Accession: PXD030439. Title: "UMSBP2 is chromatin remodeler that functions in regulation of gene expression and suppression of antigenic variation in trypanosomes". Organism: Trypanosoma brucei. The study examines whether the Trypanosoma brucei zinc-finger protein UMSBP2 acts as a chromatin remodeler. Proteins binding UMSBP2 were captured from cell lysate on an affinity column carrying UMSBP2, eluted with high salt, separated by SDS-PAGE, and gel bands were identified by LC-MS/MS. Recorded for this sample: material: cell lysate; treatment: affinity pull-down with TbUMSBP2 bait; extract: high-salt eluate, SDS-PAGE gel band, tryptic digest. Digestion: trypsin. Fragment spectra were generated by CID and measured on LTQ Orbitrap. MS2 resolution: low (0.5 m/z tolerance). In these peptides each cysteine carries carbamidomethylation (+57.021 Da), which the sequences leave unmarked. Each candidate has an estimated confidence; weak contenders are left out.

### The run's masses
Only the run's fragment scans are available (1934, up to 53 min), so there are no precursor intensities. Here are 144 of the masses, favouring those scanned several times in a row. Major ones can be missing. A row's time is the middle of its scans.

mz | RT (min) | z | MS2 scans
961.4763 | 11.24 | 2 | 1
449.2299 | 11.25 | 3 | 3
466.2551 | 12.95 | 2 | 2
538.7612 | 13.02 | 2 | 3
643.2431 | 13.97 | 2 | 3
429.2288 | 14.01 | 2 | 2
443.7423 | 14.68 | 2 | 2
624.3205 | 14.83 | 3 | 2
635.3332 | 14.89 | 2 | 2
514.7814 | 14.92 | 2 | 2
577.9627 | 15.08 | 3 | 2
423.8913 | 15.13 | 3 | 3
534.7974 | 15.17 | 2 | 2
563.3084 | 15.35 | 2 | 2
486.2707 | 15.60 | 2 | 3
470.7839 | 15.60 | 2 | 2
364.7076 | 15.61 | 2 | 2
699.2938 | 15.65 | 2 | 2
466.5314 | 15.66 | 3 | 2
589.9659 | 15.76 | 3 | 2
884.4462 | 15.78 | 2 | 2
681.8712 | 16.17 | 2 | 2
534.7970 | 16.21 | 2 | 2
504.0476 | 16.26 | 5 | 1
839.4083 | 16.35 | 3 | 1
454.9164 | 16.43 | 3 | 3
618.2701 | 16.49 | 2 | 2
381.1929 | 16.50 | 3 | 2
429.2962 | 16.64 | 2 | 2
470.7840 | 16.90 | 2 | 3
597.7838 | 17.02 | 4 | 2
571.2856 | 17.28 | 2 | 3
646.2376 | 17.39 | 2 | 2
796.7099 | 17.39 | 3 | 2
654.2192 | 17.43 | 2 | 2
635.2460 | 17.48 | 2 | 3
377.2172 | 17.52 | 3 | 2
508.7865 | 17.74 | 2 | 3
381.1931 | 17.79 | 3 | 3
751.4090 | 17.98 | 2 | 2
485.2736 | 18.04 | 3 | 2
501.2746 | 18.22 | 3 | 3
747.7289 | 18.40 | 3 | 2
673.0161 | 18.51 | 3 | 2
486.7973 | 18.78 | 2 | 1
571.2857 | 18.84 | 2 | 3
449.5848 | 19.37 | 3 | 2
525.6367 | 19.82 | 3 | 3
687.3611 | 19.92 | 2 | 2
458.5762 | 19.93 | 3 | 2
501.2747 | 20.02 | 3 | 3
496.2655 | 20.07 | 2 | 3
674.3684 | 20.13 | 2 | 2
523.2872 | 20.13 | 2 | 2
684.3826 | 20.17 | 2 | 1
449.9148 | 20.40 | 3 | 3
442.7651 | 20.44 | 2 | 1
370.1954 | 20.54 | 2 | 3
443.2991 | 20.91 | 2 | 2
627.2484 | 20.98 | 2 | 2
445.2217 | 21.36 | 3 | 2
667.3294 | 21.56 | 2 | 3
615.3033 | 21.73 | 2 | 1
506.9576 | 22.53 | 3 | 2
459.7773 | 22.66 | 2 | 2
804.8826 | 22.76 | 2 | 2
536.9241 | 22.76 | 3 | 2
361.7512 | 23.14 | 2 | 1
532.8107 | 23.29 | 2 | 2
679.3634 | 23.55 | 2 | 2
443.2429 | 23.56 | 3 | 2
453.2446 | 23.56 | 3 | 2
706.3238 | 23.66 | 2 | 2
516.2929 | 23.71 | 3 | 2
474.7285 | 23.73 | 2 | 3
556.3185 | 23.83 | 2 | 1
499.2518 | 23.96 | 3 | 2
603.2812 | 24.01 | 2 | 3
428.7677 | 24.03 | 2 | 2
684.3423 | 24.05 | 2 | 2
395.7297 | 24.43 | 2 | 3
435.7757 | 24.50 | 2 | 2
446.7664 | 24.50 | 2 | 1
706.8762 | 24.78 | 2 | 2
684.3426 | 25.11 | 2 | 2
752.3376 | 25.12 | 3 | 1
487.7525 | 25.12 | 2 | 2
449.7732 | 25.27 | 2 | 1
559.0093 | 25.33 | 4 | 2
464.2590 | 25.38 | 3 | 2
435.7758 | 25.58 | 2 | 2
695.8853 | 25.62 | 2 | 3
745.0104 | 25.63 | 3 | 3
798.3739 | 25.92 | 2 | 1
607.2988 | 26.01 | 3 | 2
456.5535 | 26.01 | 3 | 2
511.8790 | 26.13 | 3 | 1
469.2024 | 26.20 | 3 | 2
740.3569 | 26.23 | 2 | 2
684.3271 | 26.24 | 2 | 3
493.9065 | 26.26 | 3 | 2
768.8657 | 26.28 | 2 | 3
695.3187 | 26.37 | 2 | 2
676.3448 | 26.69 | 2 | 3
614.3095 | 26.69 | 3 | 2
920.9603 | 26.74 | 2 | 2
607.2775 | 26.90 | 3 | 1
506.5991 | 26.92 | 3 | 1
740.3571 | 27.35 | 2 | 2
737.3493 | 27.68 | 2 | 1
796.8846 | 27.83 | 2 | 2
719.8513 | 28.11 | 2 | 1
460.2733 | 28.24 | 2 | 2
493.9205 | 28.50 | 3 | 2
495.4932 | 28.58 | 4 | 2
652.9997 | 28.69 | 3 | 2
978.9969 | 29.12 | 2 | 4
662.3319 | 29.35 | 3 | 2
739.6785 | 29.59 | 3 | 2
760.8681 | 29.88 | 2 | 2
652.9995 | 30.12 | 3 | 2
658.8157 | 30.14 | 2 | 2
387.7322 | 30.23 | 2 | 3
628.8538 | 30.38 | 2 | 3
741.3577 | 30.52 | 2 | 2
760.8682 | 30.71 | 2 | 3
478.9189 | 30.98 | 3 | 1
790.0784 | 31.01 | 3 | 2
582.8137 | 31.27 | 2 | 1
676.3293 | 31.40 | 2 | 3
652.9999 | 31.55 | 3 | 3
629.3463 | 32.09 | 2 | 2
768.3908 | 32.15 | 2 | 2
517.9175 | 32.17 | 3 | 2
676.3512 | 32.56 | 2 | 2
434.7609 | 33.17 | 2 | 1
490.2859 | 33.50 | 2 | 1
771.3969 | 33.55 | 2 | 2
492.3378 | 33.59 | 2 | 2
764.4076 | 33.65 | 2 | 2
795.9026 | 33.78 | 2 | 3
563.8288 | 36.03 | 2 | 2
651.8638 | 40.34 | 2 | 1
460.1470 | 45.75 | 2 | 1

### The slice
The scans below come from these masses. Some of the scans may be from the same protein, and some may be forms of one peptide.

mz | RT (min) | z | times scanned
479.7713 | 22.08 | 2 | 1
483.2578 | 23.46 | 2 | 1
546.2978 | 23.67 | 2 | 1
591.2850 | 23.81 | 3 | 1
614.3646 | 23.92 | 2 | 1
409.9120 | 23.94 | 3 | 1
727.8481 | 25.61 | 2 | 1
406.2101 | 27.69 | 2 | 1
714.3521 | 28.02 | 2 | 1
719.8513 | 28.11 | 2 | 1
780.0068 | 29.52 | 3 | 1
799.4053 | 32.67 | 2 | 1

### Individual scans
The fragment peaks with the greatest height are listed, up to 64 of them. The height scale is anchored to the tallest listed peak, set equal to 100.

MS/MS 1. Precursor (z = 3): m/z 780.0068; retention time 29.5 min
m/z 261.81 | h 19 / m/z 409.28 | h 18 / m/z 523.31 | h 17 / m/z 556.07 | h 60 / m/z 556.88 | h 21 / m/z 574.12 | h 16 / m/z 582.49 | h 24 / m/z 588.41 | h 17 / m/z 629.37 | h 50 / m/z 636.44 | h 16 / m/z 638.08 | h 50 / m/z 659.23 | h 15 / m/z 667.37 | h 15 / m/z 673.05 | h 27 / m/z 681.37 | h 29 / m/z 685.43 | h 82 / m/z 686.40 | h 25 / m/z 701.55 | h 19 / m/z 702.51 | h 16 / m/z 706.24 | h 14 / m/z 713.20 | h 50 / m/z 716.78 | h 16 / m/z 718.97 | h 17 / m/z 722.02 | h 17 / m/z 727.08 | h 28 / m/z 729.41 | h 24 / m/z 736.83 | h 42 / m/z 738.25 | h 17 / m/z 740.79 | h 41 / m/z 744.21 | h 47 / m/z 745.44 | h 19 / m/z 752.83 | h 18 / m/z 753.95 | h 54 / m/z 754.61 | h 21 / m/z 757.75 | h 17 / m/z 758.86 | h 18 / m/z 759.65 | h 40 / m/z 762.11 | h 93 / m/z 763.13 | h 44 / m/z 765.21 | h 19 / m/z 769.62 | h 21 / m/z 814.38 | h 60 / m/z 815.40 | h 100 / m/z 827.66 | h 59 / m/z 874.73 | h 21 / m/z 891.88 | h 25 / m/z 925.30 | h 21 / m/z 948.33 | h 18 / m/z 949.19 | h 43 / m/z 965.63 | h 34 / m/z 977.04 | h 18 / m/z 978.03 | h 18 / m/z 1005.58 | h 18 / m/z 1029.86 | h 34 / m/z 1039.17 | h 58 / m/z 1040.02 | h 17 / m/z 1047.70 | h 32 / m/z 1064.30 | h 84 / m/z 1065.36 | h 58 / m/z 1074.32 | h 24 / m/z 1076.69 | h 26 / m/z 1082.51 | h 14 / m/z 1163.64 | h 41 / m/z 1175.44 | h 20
Suggested sequence: YFDKQNESYVSYEEFM[+15.9949]SR
Certainty: very strong
Runners-up: none
From: DM10 domain-containing protein (Tb11.47.0006, Q387A9)
Marked peaks:
1064.30 → y8+
685.43 → y5+
814.38 → y6+
556.07 → y4+
827.66 → b13++
1039.17 → b16++
1065.36 → y8+ iso1
638.08 → b10++
1163.64 → y9+
965.63 → b15++
681.37 → b11++
686.40 → y5+ iso1
891.88 → b14++
582.49 → y9++
556.88 → y4+ iso1
925.30 → b7+
1175.44 → b9+
409.28 → y3+
588.41 → b9++
667.37 → y5-H2O+
1082.51 → b17++

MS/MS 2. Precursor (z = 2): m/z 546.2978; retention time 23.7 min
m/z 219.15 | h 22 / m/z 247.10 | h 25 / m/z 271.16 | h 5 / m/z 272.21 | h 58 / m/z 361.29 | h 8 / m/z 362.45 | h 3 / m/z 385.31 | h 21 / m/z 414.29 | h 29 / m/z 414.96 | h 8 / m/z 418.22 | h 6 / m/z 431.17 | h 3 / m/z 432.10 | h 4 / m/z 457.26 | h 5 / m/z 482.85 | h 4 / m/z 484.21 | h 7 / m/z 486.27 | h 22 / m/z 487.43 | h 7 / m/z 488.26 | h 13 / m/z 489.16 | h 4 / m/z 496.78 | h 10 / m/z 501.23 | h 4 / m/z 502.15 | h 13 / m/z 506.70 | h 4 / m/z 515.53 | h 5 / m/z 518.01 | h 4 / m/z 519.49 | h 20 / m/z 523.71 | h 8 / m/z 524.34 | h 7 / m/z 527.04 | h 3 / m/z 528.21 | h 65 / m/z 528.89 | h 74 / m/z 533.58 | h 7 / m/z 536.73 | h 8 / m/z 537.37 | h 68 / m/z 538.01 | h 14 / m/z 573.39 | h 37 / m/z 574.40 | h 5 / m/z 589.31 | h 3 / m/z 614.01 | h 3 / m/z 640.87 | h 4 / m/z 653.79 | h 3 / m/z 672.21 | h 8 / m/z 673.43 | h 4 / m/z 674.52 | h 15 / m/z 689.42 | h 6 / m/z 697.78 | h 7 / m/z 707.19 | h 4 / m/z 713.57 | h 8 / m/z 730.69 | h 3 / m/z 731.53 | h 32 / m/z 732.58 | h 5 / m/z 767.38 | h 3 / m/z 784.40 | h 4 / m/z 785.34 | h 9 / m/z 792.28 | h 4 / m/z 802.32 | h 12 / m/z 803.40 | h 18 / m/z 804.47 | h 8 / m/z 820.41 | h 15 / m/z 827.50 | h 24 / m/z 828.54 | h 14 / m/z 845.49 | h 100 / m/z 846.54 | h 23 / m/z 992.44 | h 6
Suggested sequence: VFNGTSTLPR
Certainty: very strong
Runners-up: none
From: DM10 domain-containing protein (Tb11.47.0006, Q387A9)
Marked peaks:
845.49 → y8+
537.37 → p-H2O++
272.21 → y2+
573.39 → y5+
731.53 → y7+
414.29 → y8-H2O++
247.10 → b2+
827.50 → y8-H2O+
846.54 → y8+ iso1
219.15 → a2+
486.27 → y4+
385.31 → y3+
519.49 → b5+
803.40 → b8-NH3+
674.52 → y6+
820.41 → b8+
828.54 → y8-H2O+ iso1
502.15 → b5-NH3+
802.32 → b8-H2O+
496.78 → y9++
804.47 → b8-NH3+ iso1
713.57 → y7-H2O+
361.29 → b3+
487.43 → y4+ iso1
689.42 → b7-H2O+
418.22 → b4+
992.44 → y9+
574.40 → y5+ iso1
732.58 → y7+ iso1
501.23 → b5-H2O+
589.31 → b6-NH3+

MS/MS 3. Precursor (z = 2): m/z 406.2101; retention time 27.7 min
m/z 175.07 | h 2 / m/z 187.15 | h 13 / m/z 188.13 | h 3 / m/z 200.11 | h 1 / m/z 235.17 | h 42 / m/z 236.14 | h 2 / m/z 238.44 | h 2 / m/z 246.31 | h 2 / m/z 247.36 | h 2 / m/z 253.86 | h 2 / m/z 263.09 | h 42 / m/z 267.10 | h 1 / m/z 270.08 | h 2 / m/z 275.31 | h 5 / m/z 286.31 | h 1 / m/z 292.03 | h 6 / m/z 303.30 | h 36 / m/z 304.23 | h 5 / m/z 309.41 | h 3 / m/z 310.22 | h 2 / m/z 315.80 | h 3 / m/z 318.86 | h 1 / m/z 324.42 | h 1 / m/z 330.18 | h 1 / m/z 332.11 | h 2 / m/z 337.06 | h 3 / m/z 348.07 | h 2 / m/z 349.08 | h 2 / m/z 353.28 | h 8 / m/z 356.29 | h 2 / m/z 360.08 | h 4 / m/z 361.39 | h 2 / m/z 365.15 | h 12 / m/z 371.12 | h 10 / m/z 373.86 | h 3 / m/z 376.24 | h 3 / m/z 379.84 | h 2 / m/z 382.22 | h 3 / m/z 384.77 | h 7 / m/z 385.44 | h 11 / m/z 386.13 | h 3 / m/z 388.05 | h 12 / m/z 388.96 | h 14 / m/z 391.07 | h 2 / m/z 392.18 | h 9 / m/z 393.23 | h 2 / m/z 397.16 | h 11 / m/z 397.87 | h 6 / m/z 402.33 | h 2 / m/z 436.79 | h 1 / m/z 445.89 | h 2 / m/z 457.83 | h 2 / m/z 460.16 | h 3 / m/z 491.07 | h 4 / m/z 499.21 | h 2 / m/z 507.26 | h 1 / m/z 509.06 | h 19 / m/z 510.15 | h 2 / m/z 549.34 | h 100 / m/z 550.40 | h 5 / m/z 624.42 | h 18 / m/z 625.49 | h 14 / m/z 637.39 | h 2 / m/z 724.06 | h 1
Suggested sequence: DFFVGAR
Certainty: very strong
Runners-up: none
From: DM10 domain-containing protein (Tb11.47.0006, Q387A9)
Marked peaks:
549.34 → y5+
263.09 → b2+
235.17 → a2+
303.30 → y3+
509.06 → b4+
397.16 → p-H2O++
392.18 → b3-H2O+
550.40 → y5+ iso1
382.22 → a3+
402.33 → y4+
510.15 → b4+ iso1
175.07 → y1+
246.31 → y2+
393.23 → b3-H2O+ iso1

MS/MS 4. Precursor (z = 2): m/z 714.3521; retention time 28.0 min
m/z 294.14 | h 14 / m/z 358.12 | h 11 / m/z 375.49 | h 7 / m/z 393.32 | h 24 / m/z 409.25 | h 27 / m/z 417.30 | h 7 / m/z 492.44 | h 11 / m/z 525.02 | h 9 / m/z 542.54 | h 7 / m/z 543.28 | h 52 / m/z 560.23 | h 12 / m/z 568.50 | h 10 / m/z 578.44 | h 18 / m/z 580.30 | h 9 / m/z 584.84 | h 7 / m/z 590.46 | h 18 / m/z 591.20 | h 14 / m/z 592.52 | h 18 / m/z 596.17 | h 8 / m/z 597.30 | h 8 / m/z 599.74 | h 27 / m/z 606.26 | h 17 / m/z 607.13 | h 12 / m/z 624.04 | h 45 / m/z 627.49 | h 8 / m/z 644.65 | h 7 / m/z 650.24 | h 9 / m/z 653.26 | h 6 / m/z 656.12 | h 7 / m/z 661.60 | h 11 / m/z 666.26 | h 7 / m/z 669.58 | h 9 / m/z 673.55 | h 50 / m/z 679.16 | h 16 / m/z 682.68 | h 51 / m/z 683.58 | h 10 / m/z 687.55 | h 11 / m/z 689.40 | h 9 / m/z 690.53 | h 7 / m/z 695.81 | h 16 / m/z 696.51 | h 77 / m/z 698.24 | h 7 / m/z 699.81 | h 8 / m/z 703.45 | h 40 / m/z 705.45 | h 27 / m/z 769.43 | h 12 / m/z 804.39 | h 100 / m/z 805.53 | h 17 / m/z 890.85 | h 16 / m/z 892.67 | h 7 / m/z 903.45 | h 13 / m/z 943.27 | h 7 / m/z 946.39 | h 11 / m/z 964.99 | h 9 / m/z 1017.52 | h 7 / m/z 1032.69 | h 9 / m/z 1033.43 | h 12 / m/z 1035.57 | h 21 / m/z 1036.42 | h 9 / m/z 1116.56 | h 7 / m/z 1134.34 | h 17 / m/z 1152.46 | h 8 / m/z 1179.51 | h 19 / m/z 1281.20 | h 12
Suggested sequence: M[+15.9949]TM[+15.9949]EVTPNVVFK
Certainty: very strong
Runners-up: none
From: Aconitate hydratase (Tb10.61.2880, Q388J9)
Marked peaks:
804.39 → y7+
624.04 → b5+
703.45 → y6+
705.45 → p-H2O++
393.32 → y3+
1035.57 → b9+
1179.51 → y10+
590.46 → y10++
805.53 → y7+ iso1
1134.34 → b10+
606.26 → y5+ or b5-H2O+
294.14 → y2+
903.45 → y8+
492.44 → y4+
1032.69 → y9+
525.02 → b4+
1036.42 → b9+ iso1
596.17 → a5+
1017.52 → b9-H2O+
1116.56 → b10-H2O+

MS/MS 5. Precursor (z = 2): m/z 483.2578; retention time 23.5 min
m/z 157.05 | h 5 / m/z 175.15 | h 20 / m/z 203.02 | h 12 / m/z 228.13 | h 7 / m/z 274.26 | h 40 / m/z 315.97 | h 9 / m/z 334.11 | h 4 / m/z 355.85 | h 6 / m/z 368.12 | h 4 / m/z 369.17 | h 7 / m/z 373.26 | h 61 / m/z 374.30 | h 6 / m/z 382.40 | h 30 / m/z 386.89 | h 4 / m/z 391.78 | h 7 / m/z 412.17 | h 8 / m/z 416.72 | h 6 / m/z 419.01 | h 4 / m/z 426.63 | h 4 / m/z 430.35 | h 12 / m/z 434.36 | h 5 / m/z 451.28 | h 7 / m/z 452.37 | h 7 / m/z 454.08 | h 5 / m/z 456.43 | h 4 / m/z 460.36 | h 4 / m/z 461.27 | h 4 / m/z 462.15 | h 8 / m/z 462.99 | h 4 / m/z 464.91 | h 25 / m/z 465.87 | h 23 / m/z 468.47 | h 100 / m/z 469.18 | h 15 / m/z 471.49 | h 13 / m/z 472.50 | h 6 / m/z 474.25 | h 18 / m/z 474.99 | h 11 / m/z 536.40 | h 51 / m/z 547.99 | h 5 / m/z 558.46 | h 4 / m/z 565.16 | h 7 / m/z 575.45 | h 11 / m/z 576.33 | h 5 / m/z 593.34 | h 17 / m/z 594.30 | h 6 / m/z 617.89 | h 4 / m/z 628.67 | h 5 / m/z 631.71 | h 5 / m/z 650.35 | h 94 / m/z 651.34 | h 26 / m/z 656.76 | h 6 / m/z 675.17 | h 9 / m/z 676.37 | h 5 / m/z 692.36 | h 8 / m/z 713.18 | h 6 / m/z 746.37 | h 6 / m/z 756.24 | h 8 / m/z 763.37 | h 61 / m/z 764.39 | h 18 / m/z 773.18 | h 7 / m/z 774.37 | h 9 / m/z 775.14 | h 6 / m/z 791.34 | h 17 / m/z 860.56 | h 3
Suggested sequence: SDINYVVR
Certainty: very strong
Runners-up: none
From: DM10 domain-containing protein (Tb11.47.0006, Q387A9)
Marked peaks:
650.35 → y5+
763.37 → y6+
373.26 → y3+
536.40 → y4+
274.26 → y2+
382.40 → y6++
651.34 → y5+ iso1
175.15 → y1+ or a2+
474.25 → p-H2O++
764.39 → y6+ iso1
791.34 → b7+
593.34 → b5+
430.35 → b4+
203.02 → b2+
675.17 → b6-NH3+
315.97 → b3+
774.37 → b7-NH3+
692.36 → b6+
412.17 → b4-H2O+
746.37 → y6-NH3+
594.30 → b5+ iso1
374.30 → y3+ iso1
157.05 → y1-H2O+
676.37 → b6-NH3+ iso1
860.56 → y7-H2O+

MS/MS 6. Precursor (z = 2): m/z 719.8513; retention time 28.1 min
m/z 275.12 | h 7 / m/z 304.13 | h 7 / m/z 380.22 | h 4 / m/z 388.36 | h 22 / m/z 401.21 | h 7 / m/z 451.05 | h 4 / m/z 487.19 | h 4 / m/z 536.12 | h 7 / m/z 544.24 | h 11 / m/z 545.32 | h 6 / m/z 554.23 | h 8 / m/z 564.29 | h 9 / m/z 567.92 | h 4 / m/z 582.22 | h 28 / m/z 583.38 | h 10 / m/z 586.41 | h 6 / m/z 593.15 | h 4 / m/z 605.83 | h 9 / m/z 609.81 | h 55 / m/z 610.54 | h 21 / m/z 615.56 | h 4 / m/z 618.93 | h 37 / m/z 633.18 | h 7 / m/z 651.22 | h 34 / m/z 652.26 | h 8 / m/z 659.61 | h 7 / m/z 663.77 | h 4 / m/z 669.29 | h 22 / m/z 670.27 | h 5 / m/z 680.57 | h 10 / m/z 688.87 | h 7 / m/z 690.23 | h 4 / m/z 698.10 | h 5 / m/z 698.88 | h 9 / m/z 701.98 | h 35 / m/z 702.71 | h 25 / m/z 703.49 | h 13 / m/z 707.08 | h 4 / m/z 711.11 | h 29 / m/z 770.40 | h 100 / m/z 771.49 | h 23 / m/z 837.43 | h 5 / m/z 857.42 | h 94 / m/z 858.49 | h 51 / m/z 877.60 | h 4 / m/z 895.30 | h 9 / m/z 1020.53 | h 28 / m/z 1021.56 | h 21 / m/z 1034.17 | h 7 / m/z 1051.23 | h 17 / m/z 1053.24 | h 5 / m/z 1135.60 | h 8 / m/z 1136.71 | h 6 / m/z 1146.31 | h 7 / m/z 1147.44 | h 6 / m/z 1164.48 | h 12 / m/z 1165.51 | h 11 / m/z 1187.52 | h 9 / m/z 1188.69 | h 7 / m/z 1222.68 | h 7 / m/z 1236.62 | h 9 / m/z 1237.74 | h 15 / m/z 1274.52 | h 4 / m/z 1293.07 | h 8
Suggested sequence: AMTDYSPEGVIGAK
Certainty: very strong
Runners-up: none
From: DM10 domain-containing protein (Tb11.47.0006, Q387A9)
Marked peaks:
770.40 → y8+
857.42 → y9+
609.81 → y12-H2O++
858.49 → y9+ iso1
618.93 → y12++
651.22 → b6-H2O+
711.11 → p-H2O++
582.22 → b5+
1020.53 → y10+
771.49 → y8+ iso1
669.29 → b6+
388.36 → y4+
1021.56 → y10+ iso1
1164.48 → b11+
544.24 → y6+
583.38 → b5+ iso1
1236.62 → y12+
564.29 → b5-H2O+
895.30 → b8+
554.23 → a5+
1135.60 → y11+
652.26 → b6-H2O+ iso1
304.13 → b3+
401.21 → b4-H2O+
275.12 → y3+
1136.71 → y11+ iso1
670.27 → b6+ iso1
487.19 → y5+
1274.52 → b13-H2O+

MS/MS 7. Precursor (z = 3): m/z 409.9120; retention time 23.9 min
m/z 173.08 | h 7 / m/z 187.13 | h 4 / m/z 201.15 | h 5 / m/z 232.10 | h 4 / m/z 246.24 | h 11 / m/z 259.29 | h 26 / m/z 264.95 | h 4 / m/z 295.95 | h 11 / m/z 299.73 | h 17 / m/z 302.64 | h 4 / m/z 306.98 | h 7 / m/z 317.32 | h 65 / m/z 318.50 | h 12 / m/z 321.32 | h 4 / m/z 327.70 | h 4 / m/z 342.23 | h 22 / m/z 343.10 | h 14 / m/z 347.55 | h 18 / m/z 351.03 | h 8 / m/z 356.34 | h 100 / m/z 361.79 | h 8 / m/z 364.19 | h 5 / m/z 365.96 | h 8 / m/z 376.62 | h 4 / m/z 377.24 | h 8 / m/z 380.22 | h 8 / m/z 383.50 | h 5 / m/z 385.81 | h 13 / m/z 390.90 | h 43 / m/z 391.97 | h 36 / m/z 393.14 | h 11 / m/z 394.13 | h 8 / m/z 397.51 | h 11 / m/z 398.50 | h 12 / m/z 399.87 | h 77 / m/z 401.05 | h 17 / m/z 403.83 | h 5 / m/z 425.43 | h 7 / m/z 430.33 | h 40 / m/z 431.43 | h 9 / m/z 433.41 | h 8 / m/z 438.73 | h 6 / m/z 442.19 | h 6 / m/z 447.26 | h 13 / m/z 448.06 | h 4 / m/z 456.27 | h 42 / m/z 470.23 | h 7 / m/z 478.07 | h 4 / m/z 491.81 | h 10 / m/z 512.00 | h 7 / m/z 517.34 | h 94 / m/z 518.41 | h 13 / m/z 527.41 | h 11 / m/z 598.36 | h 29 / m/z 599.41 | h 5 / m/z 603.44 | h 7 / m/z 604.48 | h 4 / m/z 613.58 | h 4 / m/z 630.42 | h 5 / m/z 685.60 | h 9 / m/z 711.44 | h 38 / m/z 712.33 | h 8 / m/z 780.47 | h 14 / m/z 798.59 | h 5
Suggested sequence: LRAEQISLAAR
Certainty: very strong
Runners-up: none
From: DM10 domain-containing protein (Tb11.47.0006, Q387A9)
Marked peaks:
356.34 → b6++
517.34 → y5+
399.87 → b7++
317.32 → y3+
390.90 → b7-H2O++
456.27 → b8++
430.33 → y4+
711.44 → b6+
598.36 → b5+
259.29 → y5++
299.73 → b5++
780.47 → b7-H2O+
518.41 → y5+ iso1
447.26 → b8-H2O++
246.24 → y2+
527.41 → b10++
491.81 → b9++
431.43 → y4+ iso1
712.33 → b6+ iso1
470.23 → b4+
798.59 → b7+
630.42 → y6+
599.41 → b5+ iso1

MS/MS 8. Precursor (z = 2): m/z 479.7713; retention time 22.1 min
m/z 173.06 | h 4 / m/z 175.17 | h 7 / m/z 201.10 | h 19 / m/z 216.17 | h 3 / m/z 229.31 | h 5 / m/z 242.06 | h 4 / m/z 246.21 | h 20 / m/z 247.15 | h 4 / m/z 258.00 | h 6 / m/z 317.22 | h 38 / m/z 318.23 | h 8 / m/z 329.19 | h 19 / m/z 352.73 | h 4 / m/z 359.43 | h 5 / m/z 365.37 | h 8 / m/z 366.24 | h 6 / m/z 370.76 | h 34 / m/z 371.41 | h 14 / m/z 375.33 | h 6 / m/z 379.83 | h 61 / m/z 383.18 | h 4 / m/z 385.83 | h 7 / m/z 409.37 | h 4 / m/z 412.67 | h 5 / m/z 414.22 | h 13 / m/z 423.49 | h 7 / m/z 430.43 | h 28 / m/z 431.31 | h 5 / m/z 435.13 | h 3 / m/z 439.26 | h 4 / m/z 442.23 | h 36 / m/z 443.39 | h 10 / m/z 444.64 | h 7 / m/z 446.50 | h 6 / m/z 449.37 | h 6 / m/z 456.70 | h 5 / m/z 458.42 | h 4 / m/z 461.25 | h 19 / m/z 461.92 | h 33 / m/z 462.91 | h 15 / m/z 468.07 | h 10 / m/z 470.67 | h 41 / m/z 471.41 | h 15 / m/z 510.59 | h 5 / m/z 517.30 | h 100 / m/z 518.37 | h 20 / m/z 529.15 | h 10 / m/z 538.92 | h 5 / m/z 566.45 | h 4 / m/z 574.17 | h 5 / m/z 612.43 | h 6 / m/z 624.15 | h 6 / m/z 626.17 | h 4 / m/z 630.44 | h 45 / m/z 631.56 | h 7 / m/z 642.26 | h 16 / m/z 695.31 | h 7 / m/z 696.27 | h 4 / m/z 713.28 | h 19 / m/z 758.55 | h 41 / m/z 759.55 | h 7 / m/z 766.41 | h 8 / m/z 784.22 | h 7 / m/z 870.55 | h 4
Compared with scan 7, the neutral mass is about 269.19 Da lighter. The peaks in common include that scan's y2+, y3+, y4+, y5+ and y6+. Moved by the same mass: scan 7's b4+ to 201.10 (b2+ here), b5+ to 329.19 (b3+ here), b6+ to 442.23 (b4+ here), b7+ to 529.15 (b5+ here).
Suggested sequence: AEQISLAAR
Certainty: very strong
Runners-up: none
From: DM10 domain-containing protein (Tb11.47.0006, Q387A9)
Marked peaks:
517.30 → y5+
379.83 → y7++
630.44 → y6+
758.55 → y7+
470.67 → p-H2O++
317.22 → y3+
442.23 → b4+
430.43 → y4+
518.37 → y5+ iso1
246.21 → y2+
201.10 → b2+
713.28 → b7+
329.19 → b3+
642.26 → b6+
414.22 → a4+
529.15 → b5+
443.39 → b4+ iso1
766.41 → b8-H2O+
175.17 → y1+
759.55 → y7+ iso1
631.56 → y6+ iso1
695.31 → b7-H2O+
612.43 → y6-H2O+
431.31 → y4+ iso1
173.06 → a2+
870.55 → y8-NH3+

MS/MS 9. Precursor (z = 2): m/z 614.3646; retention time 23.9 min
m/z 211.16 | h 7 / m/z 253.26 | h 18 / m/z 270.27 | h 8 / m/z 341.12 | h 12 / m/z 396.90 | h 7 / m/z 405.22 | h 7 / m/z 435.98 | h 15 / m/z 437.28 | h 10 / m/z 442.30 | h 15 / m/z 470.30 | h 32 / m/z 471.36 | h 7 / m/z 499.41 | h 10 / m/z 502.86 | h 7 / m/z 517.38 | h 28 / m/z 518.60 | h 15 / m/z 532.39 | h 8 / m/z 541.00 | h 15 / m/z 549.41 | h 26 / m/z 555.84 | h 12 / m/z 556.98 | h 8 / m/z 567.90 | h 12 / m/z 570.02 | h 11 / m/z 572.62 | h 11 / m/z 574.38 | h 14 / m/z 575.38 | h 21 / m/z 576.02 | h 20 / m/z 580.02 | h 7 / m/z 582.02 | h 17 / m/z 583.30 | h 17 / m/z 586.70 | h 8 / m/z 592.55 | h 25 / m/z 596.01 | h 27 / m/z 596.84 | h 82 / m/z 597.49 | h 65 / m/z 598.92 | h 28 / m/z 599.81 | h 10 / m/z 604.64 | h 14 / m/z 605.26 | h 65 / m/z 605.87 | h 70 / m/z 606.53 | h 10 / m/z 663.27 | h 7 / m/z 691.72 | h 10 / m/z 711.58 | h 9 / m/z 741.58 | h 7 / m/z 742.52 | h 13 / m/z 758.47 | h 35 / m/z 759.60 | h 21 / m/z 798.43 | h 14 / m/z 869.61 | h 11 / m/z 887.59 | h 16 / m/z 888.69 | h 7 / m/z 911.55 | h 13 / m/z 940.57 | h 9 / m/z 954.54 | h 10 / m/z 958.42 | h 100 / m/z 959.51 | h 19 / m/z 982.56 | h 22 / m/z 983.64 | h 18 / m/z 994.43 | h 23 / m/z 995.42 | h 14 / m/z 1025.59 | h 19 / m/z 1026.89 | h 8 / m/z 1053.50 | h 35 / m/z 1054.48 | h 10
Same neutral mass as scan 7, in a different charge state and at about the same time. The peaks in common include scan 7's b4+, b6+, b7+ and y5+.
Suggested sequence: LRAEQISLAAR
Certainty: very strong
Runners-up: none
From: DM10 domain-containing protein (Tb11.47.0006, Q387A9)
Marked peaks:
958.42 → y9+
605.26 → p-H2O++
758.47 → y7+
1053.50 → b10+
470.30 → b4+
517.38 → y5+
982.56 → b9+
759.60 → y7+ iso1
959.51 → y9+ iso1
253.26 → b2-NH3+
887.59 → y8+
442.30 → a4+
798.43 → b7+
911.55 → b8+
341.12 → b3+
1054.48 → b10+ iso1
711.58 → b6+
940.57 → y9-H2O+
270.27 → b2+
471.36 → b4+ iso1
741.58 → y7-NH3+
888.69 → y8+ iso1

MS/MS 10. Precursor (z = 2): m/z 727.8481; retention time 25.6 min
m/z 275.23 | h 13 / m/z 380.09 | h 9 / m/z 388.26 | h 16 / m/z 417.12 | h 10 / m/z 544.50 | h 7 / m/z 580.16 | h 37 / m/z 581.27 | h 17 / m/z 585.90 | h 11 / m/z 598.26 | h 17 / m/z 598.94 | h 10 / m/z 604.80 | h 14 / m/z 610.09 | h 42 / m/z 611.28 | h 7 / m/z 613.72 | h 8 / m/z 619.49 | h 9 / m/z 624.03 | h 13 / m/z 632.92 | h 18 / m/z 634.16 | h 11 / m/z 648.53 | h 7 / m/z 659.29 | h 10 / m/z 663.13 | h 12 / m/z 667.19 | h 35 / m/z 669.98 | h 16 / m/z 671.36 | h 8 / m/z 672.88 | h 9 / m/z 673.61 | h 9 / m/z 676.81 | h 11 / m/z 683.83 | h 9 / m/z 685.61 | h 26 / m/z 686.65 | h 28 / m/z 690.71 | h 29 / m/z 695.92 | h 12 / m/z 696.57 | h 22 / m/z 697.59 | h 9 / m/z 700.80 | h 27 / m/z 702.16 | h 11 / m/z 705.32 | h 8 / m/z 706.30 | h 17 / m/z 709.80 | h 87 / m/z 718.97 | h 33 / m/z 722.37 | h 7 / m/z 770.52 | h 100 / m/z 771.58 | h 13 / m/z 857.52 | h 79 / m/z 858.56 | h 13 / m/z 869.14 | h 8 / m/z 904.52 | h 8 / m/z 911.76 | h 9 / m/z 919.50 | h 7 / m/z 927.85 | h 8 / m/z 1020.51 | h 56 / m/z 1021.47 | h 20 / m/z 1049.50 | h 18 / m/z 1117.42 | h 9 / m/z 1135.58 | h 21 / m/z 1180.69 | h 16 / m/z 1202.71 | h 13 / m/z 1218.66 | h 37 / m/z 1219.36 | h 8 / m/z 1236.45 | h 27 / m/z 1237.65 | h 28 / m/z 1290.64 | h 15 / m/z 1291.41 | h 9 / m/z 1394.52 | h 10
Compared with scan 6, the neutral mass is about 15.99 Da heavier. Recurring here: scan 6's y3+, y4+, y6+, y8+, y9+, y10+ and y11+. Moved by the same mass: scan 6's b5+ to 598.26, b11+ to 1180.69.
Suggested sequence: AM[+15.9949]TDYSPEGVIGAK
Certainty: very strong
Runners-up: none
From: DM10 domain-containing protein (Tb11.47.0006, Q387A9)
Marked peaks:
770.52 → y8+
857.52 → y9+
1020.51 → y10+
580.16 → b5-H2O+
667.19 → b6-H2O+
718.97 → p-H2O++
1237.65 → b12+
1135.58 → y11+
1021.47 → y10+ iso1
1049.50 → b10-H2O+
598.26 → b5+
581.27 → b5-H2O+ iso1
388.26 → y4+
1180.69 → b11+
1290.64 → b13-H2O+
275.23 → y3+
771.58 → y8+ iso1
858.56 → y9+ iso1
417.12 → b4-H2O+
544.50 → y6+

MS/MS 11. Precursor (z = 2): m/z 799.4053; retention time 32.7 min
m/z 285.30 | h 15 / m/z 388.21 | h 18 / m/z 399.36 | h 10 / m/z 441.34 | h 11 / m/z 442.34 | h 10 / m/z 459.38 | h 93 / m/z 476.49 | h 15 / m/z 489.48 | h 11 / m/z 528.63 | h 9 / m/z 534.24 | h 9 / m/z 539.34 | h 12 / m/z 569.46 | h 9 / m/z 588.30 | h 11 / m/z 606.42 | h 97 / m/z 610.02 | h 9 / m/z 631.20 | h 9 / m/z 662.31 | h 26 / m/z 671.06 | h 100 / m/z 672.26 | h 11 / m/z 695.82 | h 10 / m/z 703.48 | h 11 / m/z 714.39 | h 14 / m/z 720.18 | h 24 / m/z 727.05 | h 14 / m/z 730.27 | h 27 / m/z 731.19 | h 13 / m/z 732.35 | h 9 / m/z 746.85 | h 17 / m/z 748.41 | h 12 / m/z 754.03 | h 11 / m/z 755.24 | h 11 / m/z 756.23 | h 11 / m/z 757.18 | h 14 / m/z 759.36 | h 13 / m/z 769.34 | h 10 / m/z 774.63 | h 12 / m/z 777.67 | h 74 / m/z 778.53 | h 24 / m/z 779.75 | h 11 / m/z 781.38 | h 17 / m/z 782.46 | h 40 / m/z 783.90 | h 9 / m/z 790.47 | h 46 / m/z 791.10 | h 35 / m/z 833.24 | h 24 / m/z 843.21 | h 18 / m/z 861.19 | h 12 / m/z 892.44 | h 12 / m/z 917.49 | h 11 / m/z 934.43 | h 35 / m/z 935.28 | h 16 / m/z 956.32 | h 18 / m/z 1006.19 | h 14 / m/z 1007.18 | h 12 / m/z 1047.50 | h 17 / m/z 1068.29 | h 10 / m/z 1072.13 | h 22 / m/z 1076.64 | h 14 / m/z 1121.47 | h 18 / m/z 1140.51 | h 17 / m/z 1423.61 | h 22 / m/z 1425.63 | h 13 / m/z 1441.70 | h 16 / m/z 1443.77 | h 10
Suggested sequence: GAEEFLTLYDQRR
Certainty: very strong
Runners-up: none
From: DM10 domain-containing protein (Tb11.47.0006, Q387A9)
Marked peaks:
671.06 → y10++
606.42 → y9++
459.38 → y3+
790.47 → p-H2O++
934.43 → y7-NH3+
730.27 → b7-H2O+
1423.61 → b12+
1121.47 → b10-H2O+
935.28 → y7-NH3+ iso1
476.49 → y7++
731.19 → b7-H2O+ iso1
748.41 → b7+
441.34 → y3-H2O+
534.24 → b5+

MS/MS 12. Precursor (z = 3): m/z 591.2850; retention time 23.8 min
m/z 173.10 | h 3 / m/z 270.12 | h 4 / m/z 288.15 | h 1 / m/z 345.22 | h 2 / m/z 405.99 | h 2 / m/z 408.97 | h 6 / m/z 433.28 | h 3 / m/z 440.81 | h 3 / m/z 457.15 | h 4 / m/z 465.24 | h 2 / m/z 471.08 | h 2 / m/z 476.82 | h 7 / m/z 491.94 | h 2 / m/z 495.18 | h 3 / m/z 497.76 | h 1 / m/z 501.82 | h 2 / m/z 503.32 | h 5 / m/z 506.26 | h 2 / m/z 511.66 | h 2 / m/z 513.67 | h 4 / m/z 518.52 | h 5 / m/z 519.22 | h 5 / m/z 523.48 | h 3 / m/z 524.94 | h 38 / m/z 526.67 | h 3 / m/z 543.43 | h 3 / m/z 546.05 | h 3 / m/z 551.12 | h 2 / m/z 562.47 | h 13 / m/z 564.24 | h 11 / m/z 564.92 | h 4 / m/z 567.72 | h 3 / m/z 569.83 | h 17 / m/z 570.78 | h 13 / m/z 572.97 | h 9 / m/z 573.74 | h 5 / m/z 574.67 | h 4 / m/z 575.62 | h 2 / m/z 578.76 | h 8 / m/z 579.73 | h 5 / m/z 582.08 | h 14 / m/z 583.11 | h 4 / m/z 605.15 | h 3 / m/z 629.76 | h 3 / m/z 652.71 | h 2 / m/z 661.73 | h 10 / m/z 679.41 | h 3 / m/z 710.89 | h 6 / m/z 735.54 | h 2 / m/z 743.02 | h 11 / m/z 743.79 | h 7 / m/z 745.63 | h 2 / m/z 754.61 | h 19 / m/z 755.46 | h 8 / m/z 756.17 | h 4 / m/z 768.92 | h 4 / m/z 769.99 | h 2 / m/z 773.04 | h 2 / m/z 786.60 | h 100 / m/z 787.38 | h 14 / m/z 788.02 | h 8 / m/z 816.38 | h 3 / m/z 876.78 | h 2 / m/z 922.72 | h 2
Suggested sequence: SLSYM[+15.9949]ETKHDEFIR
Certainty: very strong
Runners-up: none
From: DM10 domain-containing protein (Tb11.47.0006, Q387A9)
Marked peaks:
786.60 → y12++
524.94 → y12+++
562.47 → y13+++
564.24 → y4+
743.02 → y11++ or b12++
661.73 → y10++
578.76 → y9-H2O++
173.10 → a2+
433.28 → b4-H2O+
816.38 → y6+
679.41 → y5+
523.48 → y8++

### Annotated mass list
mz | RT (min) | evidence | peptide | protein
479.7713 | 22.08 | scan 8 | AEQISLAAR | DM10 domain-containing protein (Q387A9)
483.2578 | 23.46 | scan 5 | SDINYVVR | DM10 domain-containing protein (Q387A9)
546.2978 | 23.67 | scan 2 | VFNGTSTLPR | DM10 domain-containing protein (Q387A9)
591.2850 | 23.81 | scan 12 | SLSYM[+15.9949]ETKHDEFIR | DM10 domain-containing protein (Q387A9)
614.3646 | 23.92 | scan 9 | LRAEQISLAAR | DM10 domain-containing protein (Q387A9)
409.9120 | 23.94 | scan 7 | LRAEQISLAAR | DM10 domain-containing protein (Q387A9)
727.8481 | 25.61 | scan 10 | AM[+15.9949]TDYSPEGVIGAK | DM10 domain-containing protein (Q387A9)
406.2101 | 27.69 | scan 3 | DFFVGAR | DM10 domain-containing protein (Q387A9)
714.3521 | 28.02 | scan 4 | M[+15.9949]TM[+15.9949]EVTPNVVFK | Aconitate hydratase (Q388J9)
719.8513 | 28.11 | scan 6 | AMTDYSPEGVIGAK | DM10 domain-containing protein (Q387A9)
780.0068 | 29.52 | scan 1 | YFDKQNESYVSYEEFM[+15.9949]SR | DM10 domain-containing protein (Q387A9)
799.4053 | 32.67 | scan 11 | GAEEFLTLYDQRR | DM10 domain-containing protein (Q387A9)

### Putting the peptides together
- Scans 1, 2, 3, 5, 6, 7, 8, 9, 10, 11 and 12: 9 peptides of DM10 domain-containing protein (Tb11.47.0006, Q387A9). These scans cover residues 486-492, 509-530, 585-602, 644-667, 676-689 and 732-741 of its 752 residues.